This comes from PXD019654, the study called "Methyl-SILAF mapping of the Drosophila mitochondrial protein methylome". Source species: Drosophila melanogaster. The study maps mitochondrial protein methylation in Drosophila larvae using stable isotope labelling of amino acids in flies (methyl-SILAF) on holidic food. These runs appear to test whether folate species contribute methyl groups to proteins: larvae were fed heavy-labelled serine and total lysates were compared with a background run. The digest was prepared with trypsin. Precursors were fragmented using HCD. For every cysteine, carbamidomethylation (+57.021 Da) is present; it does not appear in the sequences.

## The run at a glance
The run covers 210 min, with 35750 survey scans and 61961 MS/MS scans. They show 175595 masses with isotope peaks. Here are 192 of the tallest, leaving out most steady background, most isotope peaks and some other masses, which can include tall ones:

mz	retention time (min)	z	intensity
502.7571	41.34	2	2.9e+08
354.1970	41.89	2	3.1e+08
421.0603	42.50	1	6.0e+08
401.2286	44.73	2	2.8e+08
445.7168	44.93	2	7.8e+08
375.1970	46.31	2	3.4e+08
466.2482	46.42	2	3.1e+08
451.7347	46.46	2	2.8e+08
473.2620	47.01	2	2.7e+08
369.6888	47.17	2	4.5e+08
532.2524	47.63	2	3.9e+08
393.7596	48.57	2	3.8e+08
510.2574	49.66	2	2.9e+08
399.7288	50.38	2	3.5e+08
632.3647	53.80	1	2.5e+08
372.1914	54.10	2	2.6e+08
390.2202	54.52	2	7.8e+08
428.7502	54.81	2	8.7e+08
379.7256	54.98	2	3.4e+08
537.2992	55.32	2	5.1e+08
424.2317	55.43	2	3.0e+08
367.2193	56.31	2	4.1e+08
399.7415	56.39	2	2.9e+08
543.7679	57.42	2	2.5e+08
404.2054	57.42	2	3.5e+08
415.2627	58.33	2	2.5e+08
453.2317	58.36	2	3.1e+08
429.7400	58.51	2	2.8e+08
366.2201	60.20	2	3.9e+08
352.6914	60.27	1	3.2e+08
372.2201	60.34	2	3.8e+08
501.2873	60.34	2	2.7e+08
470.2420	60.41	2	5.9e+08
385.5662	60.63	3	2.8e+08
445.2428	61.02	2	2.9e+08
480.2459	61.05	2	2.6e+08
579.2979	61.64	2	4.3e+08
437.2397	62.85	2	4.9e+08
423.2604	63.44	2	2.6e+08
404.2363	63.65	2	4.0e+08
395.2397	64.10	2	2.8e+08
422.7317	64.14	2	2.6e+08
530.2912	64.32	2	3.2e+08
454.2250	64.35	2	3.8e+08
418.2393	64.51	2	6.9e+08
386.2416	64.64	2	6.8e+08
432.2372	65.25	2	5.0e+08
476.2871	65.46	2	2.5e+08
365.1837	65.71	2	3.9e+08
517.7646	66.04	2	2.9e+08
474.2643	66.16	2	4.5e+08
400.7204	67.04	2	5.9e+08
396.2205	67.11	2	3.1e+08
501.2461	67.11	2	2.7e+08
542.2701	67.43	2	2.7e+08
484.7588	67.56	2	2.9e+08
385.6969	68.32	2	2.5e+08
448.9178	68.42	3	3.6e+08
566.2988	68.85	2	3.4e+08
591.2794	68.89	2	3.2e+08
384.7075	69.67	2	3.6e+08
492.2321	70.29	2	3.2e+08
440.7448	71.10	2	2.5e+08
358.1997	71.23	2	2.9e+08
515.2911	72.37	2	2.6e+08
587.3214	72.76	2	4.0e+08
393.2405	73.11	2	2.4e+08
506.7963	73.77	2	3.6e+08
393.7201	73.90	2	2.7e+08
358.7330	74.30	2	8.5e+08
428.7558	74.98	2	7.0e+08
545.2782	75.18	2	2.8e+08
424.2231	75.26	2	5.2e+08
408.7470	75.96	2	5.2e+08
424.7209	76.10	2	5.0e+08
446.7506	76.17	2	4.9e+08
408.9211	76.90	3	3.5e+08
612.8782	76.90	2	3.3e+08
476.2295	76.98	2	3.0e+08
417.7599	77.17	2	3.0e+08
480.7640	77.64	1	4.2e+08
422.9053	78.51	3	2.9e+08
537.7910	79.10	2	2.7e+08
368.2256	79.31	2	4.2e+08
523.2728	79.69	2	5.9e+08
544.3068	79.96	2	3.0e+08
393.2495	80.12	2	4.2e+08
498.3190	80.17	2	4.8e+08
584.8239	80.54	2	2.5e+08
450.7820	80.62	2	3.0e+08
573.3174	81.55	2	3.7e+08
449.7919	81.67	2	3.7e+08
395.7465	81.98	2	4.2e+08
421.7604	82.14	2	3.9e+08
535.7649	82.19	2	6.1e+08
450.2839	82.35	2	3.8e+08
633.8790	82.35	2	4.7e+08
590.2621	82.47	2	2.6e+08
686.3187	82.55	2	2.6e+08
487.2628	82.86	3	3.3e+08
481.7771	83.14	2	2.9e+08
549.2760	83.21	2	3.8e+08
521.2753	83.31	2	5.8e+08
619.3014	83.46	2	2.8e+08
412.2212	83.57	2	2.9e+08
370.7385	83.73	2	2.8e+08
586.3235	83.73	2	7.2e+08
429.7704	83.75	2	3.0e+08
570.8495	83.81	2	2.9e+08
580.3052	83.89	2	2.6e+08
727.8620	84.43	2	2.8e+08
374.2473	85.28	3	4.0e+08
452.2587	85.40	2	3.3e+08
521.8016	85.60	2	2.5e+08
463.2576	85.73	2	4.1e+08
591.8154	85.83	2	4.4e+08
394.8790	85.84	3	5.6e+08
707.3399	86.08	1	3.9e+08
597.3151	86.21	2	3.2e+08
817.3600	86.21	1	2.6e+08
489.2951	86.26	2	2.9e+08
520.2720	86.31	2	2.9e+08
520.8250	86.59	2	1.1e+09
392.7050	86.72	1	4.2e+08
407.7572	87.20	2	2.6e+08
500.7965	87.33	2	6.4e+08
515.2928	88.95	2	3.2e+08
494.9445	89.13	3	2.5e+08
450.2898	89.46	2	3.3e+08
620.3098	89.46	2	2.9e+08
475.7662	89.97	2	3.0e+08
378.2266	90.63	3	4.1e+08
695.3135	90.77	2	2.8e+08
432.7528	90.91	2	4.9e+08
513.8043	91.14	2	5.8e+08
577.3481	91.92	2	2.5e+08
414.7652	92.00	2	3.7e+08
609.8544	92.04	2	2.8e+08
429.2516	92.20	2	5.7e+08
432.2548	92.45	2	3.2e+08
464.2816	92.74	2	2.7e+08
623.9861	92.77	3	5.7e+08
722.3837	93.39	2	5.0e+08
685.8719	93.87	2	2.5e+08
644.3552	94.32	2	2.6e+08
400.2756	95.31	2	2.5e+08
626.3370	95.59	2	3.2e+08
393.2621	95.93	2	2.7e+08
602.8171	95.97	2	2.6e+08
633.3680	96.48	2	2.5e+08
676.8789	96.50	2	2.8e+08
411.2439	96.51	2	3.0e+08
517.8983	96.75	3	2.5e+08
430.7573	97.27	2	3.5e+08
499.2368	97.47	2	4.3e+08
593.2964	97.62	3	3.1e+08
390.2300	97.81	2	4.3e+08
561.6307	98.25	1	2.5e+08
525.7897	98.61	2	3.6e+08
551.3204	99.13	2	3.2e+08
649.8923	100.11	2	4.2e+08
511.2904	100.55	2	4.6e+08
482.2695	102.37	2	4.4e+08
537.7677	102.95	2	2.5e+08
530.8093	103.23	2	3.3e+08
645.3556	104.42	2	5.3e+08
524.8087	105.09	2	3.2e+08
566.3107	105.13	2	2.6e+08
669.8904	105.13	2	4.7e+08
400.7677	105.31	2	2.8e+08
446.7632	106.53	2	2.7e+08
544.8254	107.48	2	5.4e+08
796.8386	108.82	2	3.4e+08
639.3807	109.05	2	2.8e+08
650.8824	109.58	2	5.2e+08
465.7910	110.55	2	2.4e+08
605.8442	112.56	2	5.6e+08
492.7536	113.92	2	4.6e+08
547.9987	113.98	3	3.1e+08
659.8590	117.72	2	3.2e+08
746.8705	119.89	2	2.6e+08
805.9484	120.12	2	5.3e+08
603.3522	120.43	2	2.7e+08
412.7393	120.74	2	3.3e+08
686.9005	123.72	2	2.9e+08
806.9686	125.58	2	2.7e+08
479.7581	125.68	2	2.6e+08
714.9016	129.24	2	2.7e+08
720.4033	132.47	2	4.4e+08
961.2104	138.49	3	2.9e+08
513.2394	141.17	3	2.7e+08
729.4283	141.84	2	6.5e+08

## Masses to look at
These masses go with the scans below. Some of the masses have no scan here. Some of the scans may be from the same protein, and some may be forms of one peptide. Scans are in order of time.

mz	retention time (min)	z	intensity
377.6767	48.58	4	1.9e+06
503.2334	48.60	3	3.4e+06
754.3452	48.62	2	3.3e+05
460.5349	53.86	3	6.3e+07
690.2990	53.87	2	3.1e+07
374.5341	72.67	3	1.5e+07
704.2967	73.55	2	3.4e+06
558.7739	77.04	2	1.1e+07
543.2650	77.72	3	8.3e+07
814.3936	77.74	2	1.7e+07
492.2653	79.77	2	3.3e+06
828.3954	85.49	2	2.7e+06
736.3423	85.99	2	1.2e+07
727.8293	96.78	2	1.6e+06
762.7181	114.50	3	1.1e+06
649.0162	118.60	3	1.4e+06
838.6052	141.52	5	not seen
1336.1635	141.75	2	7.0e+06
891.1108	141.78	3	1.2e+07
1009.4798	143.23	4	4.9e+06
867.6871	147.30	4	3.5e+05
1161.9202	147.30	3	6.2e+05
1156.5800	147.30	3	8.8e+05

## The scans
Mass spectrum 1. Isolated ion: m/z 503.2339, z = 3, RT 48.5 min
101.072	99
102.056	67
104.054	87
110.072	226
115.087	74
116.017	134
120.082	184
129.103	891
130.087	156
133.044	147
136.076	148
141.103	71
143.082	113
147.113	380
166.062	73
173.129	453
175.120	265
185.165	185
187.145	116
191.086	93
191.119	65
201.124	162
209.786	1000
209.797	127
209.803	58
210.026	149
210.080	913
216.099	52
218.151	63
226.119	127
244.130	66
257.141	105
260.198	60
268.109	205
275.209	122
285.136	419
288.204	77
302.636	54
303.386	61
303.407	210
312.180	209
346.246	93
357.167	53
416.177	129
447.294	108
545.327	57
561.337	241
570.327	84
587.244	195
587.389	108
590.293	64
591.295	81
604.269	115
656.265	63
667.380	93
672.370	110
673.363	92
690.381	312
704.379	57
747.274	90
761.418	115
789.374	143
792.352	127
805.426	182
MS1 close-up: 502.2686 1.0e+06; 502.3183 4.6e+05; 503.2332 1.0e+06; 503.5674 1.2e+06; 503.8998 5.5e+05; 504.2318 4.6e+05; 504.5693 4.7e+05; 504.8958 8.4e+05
Rank 1: FHMGNCAENTAKK
Reliability: 0.99
Could also be: none
Peak identities: 147.11 (y1) | 275.21 (y2) | 346.25 (y3) | 447.29 (y4) | 561.34 (y5) | 690.38 (y6) | 761.42 (y7) | 285.14 (b2) | 416.18 (b3) | 587.24 (b5) | 747.27 (b6) | 129.10 (y1-18) | 130.09 (y1-17) | 672.37 (y6-18) | 257.14 (a2) | 102.06 (immonium E) | 104.05 (immonium M) | 110.07 (immonium H) | 120.08 (immonium F) | 133.04 (immonium C(cam))

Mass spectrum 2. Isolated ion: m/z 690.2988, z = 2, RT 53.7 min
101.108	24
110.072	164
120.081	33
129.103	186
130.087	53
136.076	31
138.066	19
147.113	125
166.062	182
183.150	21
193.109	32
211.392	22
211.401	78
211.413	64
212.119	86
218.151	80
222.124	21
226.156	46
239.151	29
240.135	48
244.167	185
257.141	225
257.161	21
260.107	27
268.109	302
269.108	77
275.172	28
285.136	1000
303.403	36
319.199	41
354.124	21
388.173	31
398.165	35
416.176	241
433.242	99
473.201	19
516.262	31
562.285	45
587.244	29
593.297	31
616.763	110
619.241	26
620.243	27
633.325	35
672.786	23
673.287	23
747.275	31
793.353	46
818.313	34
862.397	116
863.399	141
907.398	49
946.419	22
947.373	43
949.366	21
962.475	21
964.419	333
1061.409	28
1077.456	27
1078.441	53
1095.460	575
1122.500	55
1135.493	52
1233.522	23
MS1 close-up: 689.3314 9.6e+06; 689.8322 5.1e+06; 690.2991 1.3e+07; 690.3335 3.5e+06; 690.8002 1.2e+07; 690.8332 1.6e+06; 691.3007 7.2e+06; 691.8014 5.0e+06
Against scan 1, this peptide measures about 128.10 Da lighter. Recurring here: that scan's b2, b3, b5, b6 and y1. Shifted by that mass: that scan's y3 to 218.15 (y2 here), y4 to 319.20 (y3 here), y5 to 433.24 (y4 here), y6 to 562.29 (y5 here), y7 to 633.33 (y6 here).
Rank 1: FHMGNCAENTAK
Reliability: 0.99
Could also be: none
Peak identities: 147.11 (y1) | 218.15 (y2) | 319.20 (y3) | 433.24 (y4) | 562.29 (y5) | 633.33 (y6) | 793.35 (y7) | 907.40 (y8) | 964.42 (y9) | 1095.46 (y10) | 616.76 (y11(2+)) | 285.14 (b2) | 416.18 (b3) | 473.20 (b4) | 587.24 (b5) | 747.28 (b6) | 818.31 (b7) | 129.10 (y1-18) | 130.09 (y1-17) | 1077.46 (y10-18) | 1078.44 (y10-17) | 398.17 (b3-18) | 257.14 (a2) | 269.11 (internal HM) | 101.11 (immonium K) | 110.07 (immonium H) | 120.08 (immonium F)

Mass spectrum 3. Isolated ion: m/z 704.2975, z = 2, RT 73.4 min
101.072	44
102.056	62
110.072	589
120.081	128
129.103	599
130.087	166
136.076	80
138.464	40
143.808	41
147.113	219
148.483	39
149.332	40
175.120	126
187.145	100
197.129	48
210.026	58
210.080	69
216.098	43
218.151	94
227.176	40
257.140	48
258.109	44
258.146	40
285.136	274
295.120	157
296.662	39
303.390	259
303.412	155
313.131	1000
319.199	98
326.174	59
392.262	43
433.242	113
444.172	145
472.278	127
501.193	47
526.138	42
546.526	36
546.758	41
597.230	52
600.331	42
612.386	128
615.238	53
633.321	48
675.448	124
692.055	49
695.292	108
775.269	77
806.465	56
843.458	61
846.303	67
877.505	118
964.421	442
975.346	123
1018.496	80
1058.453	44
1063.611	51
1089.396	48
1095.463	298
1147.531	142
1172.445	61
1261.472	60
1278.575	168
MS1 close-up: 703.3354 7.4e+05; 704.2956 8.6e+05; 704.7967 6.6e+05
Against scan 2, the neutral mass is about 28.00 Da heavier. Shared peaks include that scan's y1, y2, y3, y4, y6, y9 and y10. Moved by the same mass: that scan's b2 to 313.13, b3 to 444.17, b4 to 501.19, b5 to 615.24, b6 to 775.27.
Rank 1: [Formyl]-FHMGNCAENTAK
Reliability: 0.85
Could also be: none
Peak identities: 147.11 (y1) | 218.15 (y2) | 319.20 (y3) | 433.24 (y4) | 633.32 (y6) | 964.42 (y9) | 1095.46 (y10) | 313.13 (b2) | 444.17 (b3) | 501.19 (b4) | 615.24 (b5) | 775.27 (b6) | 846.30 (b7) | 975.35 (b8) | 1089.40 (b9) | 1261.47 (b11) | 129.10 (y1-18) | 130.09 (y1-17) | 295.12 (b2-18) | 597.23 (b5-18) | 285.14 (a2) | 695.29 (p-18(2+)) | 216.10 (internal NT) | 102.06 (immonium E) | 110.07 (immonium H) | 120.08 (immonium F)

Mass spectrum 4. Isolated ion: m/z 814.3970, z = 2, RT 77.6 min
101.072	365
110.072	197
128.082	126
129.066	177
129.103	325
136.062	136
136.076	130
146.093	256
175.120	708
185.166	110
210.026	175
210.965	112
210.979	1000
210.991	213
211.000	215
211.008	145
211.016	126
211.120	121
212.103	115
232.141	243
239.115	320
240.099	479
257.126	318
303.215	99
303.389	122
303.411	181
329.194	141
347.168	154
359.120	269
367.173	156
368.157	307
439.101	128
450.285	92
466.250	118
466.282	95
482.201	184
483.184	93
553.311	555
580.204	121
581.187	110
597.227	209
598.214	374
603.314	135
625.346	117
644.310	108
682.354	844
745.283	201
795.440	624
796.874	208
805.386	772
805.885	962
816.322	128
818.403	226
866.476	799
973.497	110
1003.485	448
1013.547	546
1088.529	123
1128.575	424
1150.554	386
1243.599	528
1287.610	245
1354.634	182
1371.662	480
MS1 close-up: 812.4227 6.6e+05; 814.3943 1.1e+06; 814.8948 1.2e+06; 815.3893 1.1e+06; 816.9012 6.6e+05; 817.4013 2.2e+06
Rank 1: QQQDDFAIESYKR
Reliability: 0.99
Could also be: none
Peak identities: 175.12 (y1) | 303.22 (y2) | 466.28 (y3) | 553.31 (y4) | 682.35 (y5) | 795.44 (y6) | 866.48 (y7) | 1013.55 (y8) | 1128.58 (y9) | 1243.60 (y10) | 1371.66 (y11) | 257.13 (b2) | 1354.63 (y11-17) | 239.12 (b2-18) | 240.10 (b2-17) | 367.17 (b3-18) | 368.16 (b3-17) | 482.20 (b4-18) | 483.18 (b4-17) | 597.23 (b5-18) | 598.21 (b5-17) | 745.28 (b6-17) | 816.32 (b7-17) | 101.07 (a1) | 805.39 (p-18(2+)) | 805.89 (p-17(2+)) | 359.12 (internal QDD) | 136.08 (immonium Y)
Probable second peptide in the scan: IVQHFGQGIVSDDGR (2+, m/z 814.42): 232.14 (y2) | 347.17 (y3) | 625.35 (b5) | 818.40 (y8) | 1003.49 (y10) | 1150.55 (y11) | 1287.61 (y12)

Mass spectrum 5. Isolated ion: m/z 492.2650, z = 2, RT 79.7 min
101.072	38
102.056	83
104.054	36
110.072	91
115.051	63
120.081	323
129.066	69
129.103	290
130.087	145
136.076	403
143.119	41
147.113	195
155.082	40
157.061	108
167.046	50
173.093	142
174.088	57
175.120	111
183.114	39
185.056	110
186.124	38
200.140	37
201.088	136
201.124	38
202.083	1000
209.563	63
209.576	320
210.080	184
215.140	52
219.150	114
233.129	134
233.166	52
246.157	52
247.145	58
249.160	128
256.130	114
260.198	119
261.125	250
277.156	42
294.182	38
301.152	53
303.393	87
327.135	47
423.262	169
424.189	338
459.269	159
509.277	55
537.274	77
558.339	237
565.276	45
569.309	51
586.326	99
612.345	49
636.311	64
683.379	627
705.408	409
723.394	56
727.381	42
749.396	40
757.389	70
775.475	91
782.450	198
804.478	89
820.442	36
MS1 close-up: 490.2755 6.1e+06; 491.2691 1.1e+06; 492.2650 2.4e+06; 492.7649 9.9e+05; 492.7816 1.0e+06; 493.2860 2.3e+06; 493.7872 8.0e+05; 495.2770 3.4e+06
Rank 1: SNVPYYLK
Reliability: 0.99
Could also be: none
Peak identities: 147.11 (y1) | 260.20 (y2) | 423.26 (y3) | 586.33 (y4) | 683.38 (y5) | 782.45 (y6) | 202.08 (b2) | 301.15 (b3) | 129.10 (y1-18) | 130.09 (y1-17) | 185.06 (b2-17) | 174.09 (a2) | 424.19 (internal PYY) | 537.27 (internal PYYL) | 136.08 (immonium Y)

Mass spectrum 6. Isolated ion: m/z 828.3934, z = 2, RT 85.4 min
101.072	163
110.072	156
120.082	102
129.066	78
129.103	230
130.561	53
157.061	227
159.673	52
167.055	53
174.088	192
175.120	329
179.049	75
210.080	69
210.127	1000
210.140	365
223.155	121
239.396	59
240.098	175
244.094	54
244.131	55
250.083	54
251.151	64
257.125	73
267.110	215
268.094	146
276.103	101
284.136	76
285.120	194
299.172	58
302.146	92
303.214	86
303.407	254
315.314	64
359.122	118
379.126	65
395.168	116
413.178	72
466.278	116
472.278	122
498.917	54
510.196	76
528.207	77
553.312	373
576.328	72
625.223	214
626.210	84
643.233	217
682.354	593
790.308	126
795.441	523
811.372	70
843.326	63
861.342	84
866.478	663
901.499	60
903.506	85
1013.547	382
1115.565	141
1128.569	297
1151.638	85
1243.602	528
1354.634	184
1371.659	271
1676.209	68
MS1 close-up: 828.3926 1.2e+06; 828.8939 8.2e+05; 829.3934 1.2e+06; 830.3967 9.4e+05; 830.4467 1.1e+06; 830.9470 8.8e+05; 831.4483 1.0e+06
Against scan 4, the neutral mass is about 27.99 Da heavier. Recurring here: scan 4's y4, y5, y6, y7, y8, y9, y10 and y11. Moved by the same mass: that scan's b2 to 285.12.
Rank 1: [Formyl]-QQQDDFAIESYKR
Reliability: 0.80
Could also be: none
Peak identities: 175.12 (y1) | 303.21 (y2) | 466.28 (y3) | 553.31 (y4) | 682.35 (y5) | 795.44 (y6) | 866.48 (y7) | 1013.55 (y8) | 1128.57 (y9) | 1243.60 (y10) | 1371.66 (y11) | 157.06 (b1) | 285.12 (b2) | 413.18 (b3) | 528.21 (b4) | 643.23 (b5) | 790.31 (b6) | 861.34 (b7) | 1354.63 (y11-17) | 267.11 (b2-18) | 268.09 (b2-17) | 395.17 (b3-18) | 510.20 (b4-18) | 625.22 (b5-18) | 626.21 (b5-17) | 843.33 (b7-18) | 129.07 (a1) | 257.13 (a2) | 244.09 (internal QD) | 359.12 (internal QDD) | 101.07 (immonium Q) | 120.08 (immonium F)

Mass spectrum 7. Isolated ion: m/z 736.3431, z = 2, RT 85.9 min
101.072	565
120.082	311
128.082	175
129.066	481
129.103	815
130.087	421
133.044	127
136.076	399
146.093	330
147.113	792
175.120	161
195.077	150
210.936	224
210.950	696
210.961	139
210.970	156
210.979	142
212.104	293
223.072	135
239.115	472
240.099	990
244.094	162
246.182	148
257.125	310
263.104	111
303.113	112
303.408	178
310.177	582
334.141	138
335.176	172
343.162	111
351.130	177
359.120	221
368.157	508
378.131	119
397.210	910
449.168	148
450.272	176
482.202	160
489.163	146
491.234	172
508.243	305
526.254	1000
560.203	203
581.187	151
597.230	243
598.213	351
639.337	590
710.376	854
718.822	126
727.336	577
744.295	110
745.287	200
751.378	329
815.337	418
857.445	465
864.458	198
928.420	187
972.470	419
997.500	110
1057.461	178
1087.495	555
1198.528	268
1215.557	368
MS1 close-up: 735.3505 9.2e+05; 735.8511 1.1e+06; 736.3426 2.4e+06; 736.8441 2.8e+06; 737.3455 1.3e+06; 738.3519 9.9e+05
Against scan 4, the neutral mass is about 156.11 Da lighter. The peaks in common include scan 4's b2. Moved by the same mass: scan 4's y3 to 310.18 (y2 here), y4 to 397.21 (y3 here), y5 to 526.25 (y4 here), y6 to 639.34 (y5 here), y7 to 710.38 (y6 here).
Rank 1: QQQDDFAIESYK
Reliability: 0.99
Could also be: none
Peak identities: 147.11 (y1) | 310.18 (y2) | 397.21 (y3) | 526.25 (y4) | 639.34 (y5) | 710.38 (y6) | 857.45 (y7) | 972.47 (y8) | 1087.50 (y9) | 1215.56 (y10) | 257.13 (b2) | 129.10 (y1-18) | 130.09 (y1-17) | 508.24 (y4-18) | 1198.53 (y10-17) | 239.12 (b2-18) | 240.10 (b2-17) | 368.16 (b3-17) | 482.20 (b4-18) | 597.23 (b5-18) | 598.21 (b5-17) | 744.30 (b6-18) | 745.29 (b6-17) | 815.34 (b7-18) | 928.42 (b8-18) | 1057.46 (b9-18) | 101.07 (a1) | 727.34 (p-18(2+)) | 244.09 (internal QD) | 263.10 (internal DF) | 334.14 (internal DFA) | 359.12 (internal QDD) | 378.13 (internal DDF) | 449.17 (internal DDFA) | 120.08 (immonium F) | 136.08 (immonium Y)

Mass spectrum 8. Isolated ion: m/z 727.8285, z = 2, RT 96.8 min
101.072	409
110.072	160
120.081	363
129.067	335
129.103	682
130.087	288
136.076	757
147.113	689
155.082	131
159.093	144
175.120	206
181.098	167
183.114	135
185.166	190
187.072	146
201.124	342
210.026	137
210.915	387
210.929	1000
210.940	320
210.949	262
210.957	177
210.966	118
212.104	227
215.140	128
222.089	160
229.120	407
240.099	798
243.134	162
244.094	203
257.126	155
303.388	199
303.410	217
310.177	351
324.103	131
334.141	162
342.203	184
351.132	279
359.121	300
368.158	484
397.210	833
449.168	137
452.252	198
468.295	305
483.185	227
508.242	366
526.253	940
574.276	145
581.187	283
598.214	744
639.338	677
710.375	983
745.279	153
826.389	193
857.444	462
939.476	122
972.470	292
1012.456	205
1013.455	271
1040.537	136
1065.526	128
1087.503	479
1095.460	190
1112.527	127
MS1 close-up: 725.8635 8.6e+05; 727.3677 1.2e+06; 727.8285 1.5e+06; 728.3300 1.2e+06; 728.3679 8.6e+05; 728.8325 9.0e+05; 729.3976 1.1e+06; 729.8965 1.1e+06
Relative to scan 7, this peptide measures about 17.03 Da lighter. Recurring here: scan 7's y2, y3, y4, y5, y6, y7, y8 and y9. Shifted by that mass: scan 7's b2 to 240.10.
Rank 1: [Gln->pyro-Glu]-QQQDDFAIESYK
Reliability: 0.99
Could also be: none
Peak identities: 147.11 (y1) | 310.18 (y2) | 397.21 (y3) | 526.25 (y4) | 639.34 (y5) | 710.38 (y6) | 857.44 (y7) | 972.47 (y8) | 1087.50 (y9) | 240.10 (b2) | 368.16 (b3) | 483.19 (b4) | 598.21 (b5) | 745.28 (b6) | 129.10 (y1-18) | 130.09 (y1-17) | 508.24 (y4-18) | 222.09 (b2-18) | 351.13 (b3-17) | 581.19 (b5-17) | 212.10 (a2) | 215.14 (internal IE-28) | 243.13 (internal IE) | 244.09 (internal QD) | 257.13 (internal QQ) | 334.14 (internal DFA) | 359.12 (internal QDD) | 449.17 (internal DDFA) | 101.07 (immonium Q) | 120.08 (immonium F) | 136.08 (immonium Y)

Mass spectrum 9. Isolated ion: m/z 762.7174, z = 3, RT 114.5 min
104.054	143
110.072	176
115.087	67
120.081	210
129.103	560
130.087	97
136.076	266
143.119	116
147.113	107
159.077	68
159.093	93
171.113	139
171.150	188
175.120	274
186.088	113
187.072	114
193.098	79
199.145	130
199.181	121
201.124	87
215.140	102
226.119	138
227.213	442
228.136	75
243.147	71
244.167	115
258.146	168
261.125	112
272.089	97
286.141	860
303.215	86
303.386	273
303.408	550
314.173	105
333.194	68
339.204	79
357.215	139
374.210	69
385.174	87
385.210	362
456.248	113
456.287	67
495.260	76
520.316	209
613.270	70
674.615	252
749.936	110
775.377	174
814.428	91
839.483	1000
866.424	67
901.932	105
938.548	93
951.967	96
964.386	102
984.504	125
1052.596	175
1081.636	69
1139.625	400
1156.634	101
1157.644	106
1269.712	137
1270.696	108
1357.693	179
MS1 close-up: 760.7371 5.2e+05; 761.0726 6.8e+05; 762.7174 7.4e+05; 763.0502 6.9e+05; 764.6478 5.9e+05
Rank 1: ADVVVAGGMESMSNVPYYLKR
Reliability: 0.99
Could also be: none
Peak identities: 175.12 (y1) | 303.22 (y2) | 839.48 (y6) | 938.55 (y7) | 1052.60 (y8) | 1139.63 (y9) | 1357.69 (y11) | 866.42 (y15(2+)) | 901.93 (y16(2+)) | 187.07 (b2) | 286.14 (b3) | 385.21 (b4) | 159.08 (a2) | 258.15 (a3) | 357.22 (a4) | 186.09 (internal AGG) | 228.14 (internal VAG) | 314.17 (internal DVV) | 104.05 (immonium M) | 136.08 (immonium Y)

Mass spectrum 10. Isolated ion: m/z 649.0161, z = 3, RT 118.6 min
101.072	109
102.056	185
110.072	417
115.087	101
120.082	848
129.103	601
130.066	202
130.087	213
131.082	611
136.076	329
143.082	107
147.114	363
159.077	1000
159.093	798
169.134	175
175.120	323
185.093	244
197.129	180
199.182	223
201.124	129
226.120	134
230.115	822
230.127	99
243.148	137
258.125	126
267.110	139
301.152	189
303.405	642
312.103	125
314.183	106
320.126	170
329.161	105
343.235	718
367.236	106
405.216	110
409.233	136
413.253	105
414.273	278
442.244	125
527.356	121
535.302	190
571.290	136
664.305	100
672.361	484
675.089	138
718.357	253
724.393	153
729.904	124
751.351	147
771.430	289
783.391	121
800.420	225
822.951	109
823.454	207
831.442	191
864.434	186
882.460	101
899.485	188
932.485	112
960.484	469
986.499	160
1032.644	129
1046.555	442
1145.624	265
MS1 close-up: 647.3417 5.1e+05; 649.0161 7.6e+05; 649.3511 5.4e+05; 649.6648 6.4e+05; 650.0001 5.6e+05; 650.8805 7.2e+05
Rank 1: SAAAWANKVFQDEIAPVK
Reliability: 0.99
Could also be: none
Peak identities: 147.11 (y1) | 343.24 (y3) | 414.27 (y4) | 527.36 (y5) | 771.43 (y7) | 1145.62 (y10) | 729.90 (y13(2+)) | 822.95 (y14(2+)) | 159.08 (b2) | 230.12 (b3) | 301.15 (b4) | 899.49 (b9) | 1046.56 (b10) | 129.10 (y1-18) | 130.09 (y1-17) | 882.46 (b9-17) | 131.08 (a2) | 115.09 (internal AA-28) | 143.08 (internal AA) | 169.13 (internal PV-28) | 197.13 (internal PV) | 243.15 (internal NK) | 258.13 (internal AW) | 314.18 (internal ANK) | 329.16 (internal AAW) | 413.25 (internal ANKV) | 101.07 (immonium Q) | 102.06 (immonium E) | 120.08 (immonium F) | 159.09 (immonium W) | 823.45 (y14(2+) iso1)

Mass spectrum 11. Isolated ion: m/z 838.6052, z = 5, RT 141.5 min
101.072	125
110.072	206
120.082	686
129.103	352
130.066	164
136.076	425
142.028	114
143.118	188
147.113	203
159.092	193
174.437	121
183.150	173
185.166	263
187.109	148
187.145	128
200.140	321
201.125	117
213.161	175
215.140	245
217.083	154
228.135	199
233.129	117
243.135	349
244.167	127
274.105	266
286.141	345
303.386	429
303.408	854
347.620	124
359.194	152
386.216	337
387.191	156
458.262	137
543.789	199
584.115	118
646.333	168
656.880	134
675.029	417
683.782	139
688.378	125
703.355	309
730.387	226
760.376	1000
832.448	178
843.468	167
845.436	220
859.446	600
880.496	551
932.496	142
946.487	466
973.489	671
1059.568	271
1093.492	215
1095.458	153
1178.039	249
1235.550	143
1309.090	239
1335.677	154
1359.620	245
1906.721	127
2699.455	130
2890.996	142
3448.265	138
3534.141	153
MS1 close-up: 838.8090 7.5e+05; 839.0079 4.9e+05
Rank 1: RGATPYGGVNLTDGIVFDGLWDVYNKFHMGNCAENTAK at M+1
Reliability: 0.90
Could also be: none
Peak identities: 147.11 (y1) | 1095.46 (y10) | 1178.04 (y20(2+)) | 1235.55 (y21(2+)) | 1309.09 (y22(2+)) | 386.22 (b4) | 646.33 (b6) | 703.36 (b7) | 760.38 (b8) | 859.45 (b9) | 973.49 (b10) | 543.79 (b11(2+)) | 129.10 (y1-18) | 200.14 (y2-18) | 201.13 (y2-17) | 274.11 (internal TDG) | 286.14 (internal DGI) | 387.19 (internal LTDG) | 110.07 (immonium H) | 120.08 (immonium F) | 136.08 (immonium Y) | 159.09 (immonium W)

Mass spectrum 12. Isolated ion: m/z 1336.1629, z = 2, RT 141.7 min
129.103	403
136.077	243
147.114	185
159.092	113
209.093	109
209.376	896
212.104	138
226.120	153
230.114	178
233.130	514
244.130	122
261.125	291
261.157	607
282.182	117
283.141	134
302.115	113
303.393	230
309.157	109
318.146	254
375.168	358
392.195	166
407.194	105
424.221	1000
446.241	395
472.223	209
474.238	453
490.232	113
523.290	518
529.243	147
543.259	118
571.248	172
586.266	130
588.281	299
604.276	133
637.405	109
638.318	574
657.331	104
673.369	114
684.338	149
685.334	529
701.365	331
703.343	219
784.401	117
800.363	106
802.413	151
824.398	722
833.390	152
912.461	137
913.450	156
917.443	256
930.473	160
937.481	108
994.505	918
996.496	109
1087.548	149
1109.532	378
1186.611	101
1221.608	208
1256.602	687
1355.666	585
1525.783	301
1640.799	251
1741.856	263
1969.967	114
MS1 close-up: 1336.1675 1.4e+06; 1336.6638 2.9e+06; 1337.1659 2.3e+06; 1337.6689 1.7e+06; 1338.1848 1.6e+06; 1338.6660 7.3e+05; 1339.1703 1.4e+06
Rank 1: GATPYGGVNLTDGIVFDGLWDVYNK
Reliability: 0.99
Could also be: none
Peak identities: 147.11 (y1) | 261.16 (y2) | 424.22 (y3) | 523.29 (y4) | 638.32 (y5) | 824.40 (y6) | 937.48 (y7) | 994.51 (y8) | 1109.53 (y9) | 1256.60 (y10) | 1355.67 (y11) | 1525.78 (y13) | 1640.80 (y14) | 1741.86 (y15) | 1221.61 (y22(2+)) | 230.11 (b3) | 490.23 (b5) | 604.28 (b7) | 703.34 (b8) | 930.47 (b10) | 129.10 (y1-18) | 244.13 (y2-17) | 407.19 (y3-17) | 212.10 (b3-18) | 309.16 (b4-18) | 472.22 (b5-18) | 529.24 (b6-18) | 586.27 (b7-18) | 685.33 (b8-18) | 800.36 (b9-17) | 912.46 (b10-18) | 913.45 (b10-17) | 233.13 (internal PY-28) | 261.13 (internal PY) | 302.12 (internal WD) | 318.15 (internal PYG) | 375.17 (internal PYGG) | 474.24 (internal PYGGV) | 588.28 (internal PYGGVN) | 136.08 (immonium Y) | 159.09 (immonium W)

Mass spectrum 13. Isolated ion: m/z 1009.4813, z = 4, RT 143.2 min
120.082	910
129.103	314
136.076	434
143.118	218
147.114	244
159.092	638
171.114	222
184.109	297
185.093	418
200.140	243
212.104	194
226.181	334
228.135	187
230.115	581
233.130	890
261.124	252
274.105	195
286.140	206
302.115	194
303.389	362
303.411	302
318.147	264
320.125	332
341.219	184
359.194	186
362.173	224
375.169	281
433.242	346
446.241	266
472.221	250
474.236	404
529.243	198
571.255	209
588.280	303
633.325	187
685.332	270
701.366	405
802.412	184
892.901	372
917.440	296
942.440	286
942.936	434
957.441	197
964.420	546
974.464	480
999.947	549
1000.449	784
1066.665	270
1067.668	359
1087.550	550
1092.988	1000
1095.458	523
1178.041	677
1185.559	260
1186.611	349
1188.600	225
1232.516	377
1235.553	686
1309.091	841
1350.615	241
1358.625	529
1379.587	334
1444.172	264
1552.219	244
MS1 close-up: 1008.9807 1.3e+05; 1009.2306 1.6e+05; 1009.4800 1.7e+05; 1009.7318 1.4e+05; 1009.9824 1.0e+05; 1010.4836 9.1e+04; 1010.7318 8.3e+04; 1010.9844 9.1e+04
Rank 1: GATPYGGVNLTDGIVFDGLWDVYNKFHMGNCAENTAK at M+3
Reliability: 0.90
Could also be: none
Peak identities: 147.11 (y1) | 433.24 (y4) | 633.33 (y6) | 964.42 (y9) | 1095.46 (y10) | 1232.52 (y11) | 1379.59 (y12) | 892.90 (y15(2+)) | 942.44 (y16(2+)) | 999.95 (y17(2+)) | 1092.99 (y18(2+)) | 1178.04 (y20(2+)) | 1235.55 (y21(2+)) | 1309.09 (y22(2+)) | 1358.63 (y23(2+)) | 230.12 (b3) | 129.10 (y1-18) | 200.14 (y2-18) | 212.10 (b3-18) | 472.22 (b5-18) | 529.24 (b6-18) | 685.33 (b8-18) | 1185.56 (b13-18) | 143.12 (internal GI-28) | 171.11 (internal GI) | 228.14 (internal NL) | 233.13 (internal PY-28) | 261.12 (internal PY) | 274.11 (internal TDG) | 286.14 (internal DGI) | 302.12 (internal WD) | 318.15 (internal PYG) | 320.13 (internal FDG) | 362.17 (internal TPY) | 375.17 (internal PYGG) | 474.24 (internal PYGGV) | 588.28 (internal PYGGVN) | 120.08 (immonium F) | 136.08 (immonium Y) | 159.09 (immonium W) | 942.94 (y16(2+) iso1) | 1000.45 (y17(2+) iso1)

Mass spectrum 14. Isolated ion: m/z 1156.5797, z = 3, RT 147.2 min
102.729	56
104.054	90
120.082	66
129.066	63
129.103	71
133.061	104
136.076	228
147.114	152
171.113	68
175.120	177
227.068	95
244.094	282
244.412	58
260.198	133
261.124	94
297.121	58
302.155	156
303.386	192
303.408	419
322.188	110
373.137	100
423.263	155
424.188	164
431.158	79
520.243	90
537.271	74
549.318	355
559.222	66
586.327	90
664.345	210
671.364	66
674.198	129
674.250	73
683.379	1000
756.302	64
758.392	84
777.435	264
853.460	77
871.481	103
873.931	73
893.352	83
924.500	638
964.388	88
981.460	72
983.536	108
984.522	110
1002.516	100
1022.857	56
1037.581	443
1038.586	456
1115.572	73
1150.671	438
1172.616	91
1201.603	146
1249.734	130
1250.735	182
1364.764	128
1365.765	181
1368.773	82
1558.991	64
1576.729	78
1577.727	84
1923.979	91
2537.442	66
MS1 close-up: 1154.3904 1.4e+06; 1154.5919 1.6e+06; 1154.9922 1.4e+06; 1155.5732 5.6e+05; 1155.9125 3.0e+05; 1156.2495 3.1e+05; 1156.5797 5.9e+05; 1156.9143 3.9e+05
Rank 1: AVMLGAQSLMLGYADVVVAGGMESMSNVPYYLK at M+3
Reliability: 0.90
Could also be: none
Peak identities: 147.11 (y1) | 260.20 (y2) | 423.26 (y3) | 586.33 (y4) | 683.38 (y5) | 983.54 (y8) | 1201.60 (y10) | 171.11 (b2) | 302.16 (b3) | 671.36 (b7) | 758.39 (b8) | 871.48 (b9) | 1002.52 (b10) | 1172.62 (b12) | 129.10 (y1-18) | 853.46 (b9-18) | 424.19 (internal PYY) | 537.27 (internal PYYL) | 104.05 (immonium M) | 136.08 (immonium Y)

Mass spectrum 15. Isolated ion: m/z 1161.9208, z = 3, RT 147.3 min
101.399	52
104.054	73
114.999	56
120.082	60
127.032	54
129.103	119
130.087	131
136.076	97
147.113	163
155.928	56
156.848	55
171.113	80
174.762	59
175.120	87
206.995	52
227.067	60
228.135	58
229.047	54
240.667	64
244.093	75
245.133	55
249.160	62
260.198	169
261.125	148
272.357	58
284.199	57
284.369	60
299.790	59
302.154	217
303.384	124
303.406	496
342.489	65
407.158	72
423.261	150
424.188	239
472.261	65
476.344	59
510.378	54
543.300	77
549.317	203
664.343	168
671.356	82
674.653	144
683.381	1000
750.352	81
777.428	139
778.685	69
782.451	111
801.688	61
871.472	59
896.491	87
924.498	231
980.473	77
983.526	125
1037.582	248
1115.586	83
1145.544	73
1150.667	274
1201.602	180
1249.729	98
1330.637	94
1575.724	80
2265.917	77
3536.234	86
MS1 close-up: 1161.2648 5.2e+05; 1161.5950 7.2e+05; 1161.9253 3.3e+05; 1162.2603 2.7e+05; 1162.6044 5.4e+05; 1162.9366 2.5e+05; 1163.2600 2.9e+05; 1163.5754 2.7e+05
Rank 1: AVMLGAQSLM[Oxidation]LGYADVVVAGGMESMSNVPYYLK at M+3
Reliability: 0.80
Could also be: AVMLGAQSLMLGYADVVVAGGM[Oxidation]ESMSNVPYYLK at M+3 (0.10)
Same sequence; the site is what is uncertain.
Peak identities for the first candidate: 147.11 (y1) | 260.20 (y2) | 423.26 (y3) | 683.38 (y5) | 782.45 (y6) | 896.49 (y7) | 983.53 (y8) | 1201.60 (y10) | 1330.64 (y11) | 1575.72 (y14) | 171.11 (b2) | 302.15 (b3) | 472.26 (b5) | 543.30 (b6) | 671.36 (b7) | 871.47 (b9) | 129.10 (y1-18) | 130.09 (y1-17) | 228.14 (internal VAG) | 407.16 (internal GYAD) | 424.19 (internal PYY) | 104.05 (immonium M) | 136.08 (immonium Y)

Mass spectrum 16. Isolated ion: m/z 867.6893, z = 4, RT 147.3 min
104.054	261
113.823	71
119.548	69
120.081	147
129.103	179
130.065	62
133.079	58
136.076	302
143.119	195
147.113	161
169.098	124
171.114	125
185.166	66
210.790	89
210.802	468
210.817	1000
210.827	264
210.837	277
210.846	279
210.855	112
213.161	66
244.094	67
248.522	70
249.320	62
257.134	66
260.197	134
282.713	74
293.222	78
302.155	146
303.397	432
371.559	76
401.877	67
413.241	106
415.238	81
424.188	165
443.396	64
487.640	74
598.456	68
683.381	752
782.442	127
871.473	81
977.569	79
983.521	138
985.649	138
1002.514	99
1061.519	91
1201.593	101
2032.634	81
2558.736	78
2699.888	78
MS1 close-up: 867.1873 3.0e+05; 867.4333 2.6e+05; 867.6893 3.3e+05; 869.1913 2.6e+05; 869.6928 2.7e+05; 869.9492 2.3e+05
Rank 1: AVMLGAQSLMLGYADVVVAGGMESMSNVPYYLK at M+3
Reliability: 0.90
Could also be: none
Peak identities: 147.11 (y1) | 260.20 (y2) | 683.38 (y5) | 782.44 (y6) | 983.52 (y8) | 1201.59 (y10) | 171.11 (b2) | 302.16 (b3) | 415.24 (b4) | 871.47 (b9) | 1002.51 (b10) | 129.10 (y1-18) | 143.12 (a2) | 413.24 (internal DVVV) | 424.19 (internal PYY) | 104.05 (immonium M) | 136.08 (immonium Y)

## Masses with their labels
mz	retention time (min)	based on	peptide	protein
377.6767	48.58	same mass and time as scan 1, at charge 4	FHMGNCAENTAKK	Acat1
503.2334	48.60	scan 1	FHMGNCAENTAKK	Acat1
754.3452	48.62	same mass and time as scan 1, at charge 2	FHMGNCAENTAKK	Acat1
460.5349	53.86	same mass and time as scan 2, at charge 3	FHMGNCAENTAK	Acat1
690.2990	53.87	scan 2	FHMGNCAENTAK	Acat1
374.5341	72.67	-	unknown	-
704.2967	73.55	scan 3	[Formyl]-FHMGNCAENTAK	Acat1
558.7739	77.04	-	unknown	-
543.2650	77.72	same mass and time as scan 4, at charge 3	QQQDDFAIESYKR	Acat1
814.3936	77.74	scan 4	QQQDDFAIESYKR	Acat1
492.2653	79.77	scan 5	SNVPYYLK	Acat1
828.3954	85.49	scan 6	[Formyl]-QQQDDFAIESYKR (uncertain)	Acat1, if the peptide is right
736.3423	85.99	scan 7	QQQDDFAIESYK	Acat1
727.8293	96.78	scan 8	[Gln->pyro-Glu]-QQQDDFAIESYK	Acat1
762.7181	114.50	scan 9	ADVVVAGGMESMSNVPYYLKR	Acat1
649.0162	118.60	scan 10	SAAAWANKVFQDEIAPVK	Acat1
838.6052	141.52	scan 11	RGATPYGGVNLTDGIVFDGLWDVYNKFHMGNCAENTAK at M+1	Acat1
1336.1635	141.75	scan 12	GATPYGGVNLTDGIVFDGLWDVYNK	Acat1
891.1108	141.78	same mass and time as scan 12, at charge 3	GATPYGGVNLTDGIVFDGLWDVYNK	Acat1
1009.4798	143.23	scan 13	GATPYGGVNLTDGIVFDGLWDVYNKFHMGNCAENTAK at M+3	Acat1
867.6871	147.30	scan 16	AVMLGAQSLMLGYADVVVAGGMESMSNVPYYLK at M+3	Acat1
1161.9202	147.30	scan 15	AVMLGAQSLM[Oxidation]LGYADVVVAGGMESMSNVPYYLK at M+3 (site uncertain)	Acat1
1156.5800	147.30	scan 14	AVMLGAQSLMLGYADVVVAGGMESMSNVPYYLK at M+3	Acat1

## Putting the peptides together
- Scans 1, 2, 3, 4, 5, 7, 8, 9, 10, 11, 12, 13, 14, 15 and 16: 11 peptides of Acetyl-CoA acetyltransferase 1, isoform A (Acat1, Q9W3N9). These scans cover residues 115-186 and 192-222 of its 410 residues. Scan 6 may belong here too.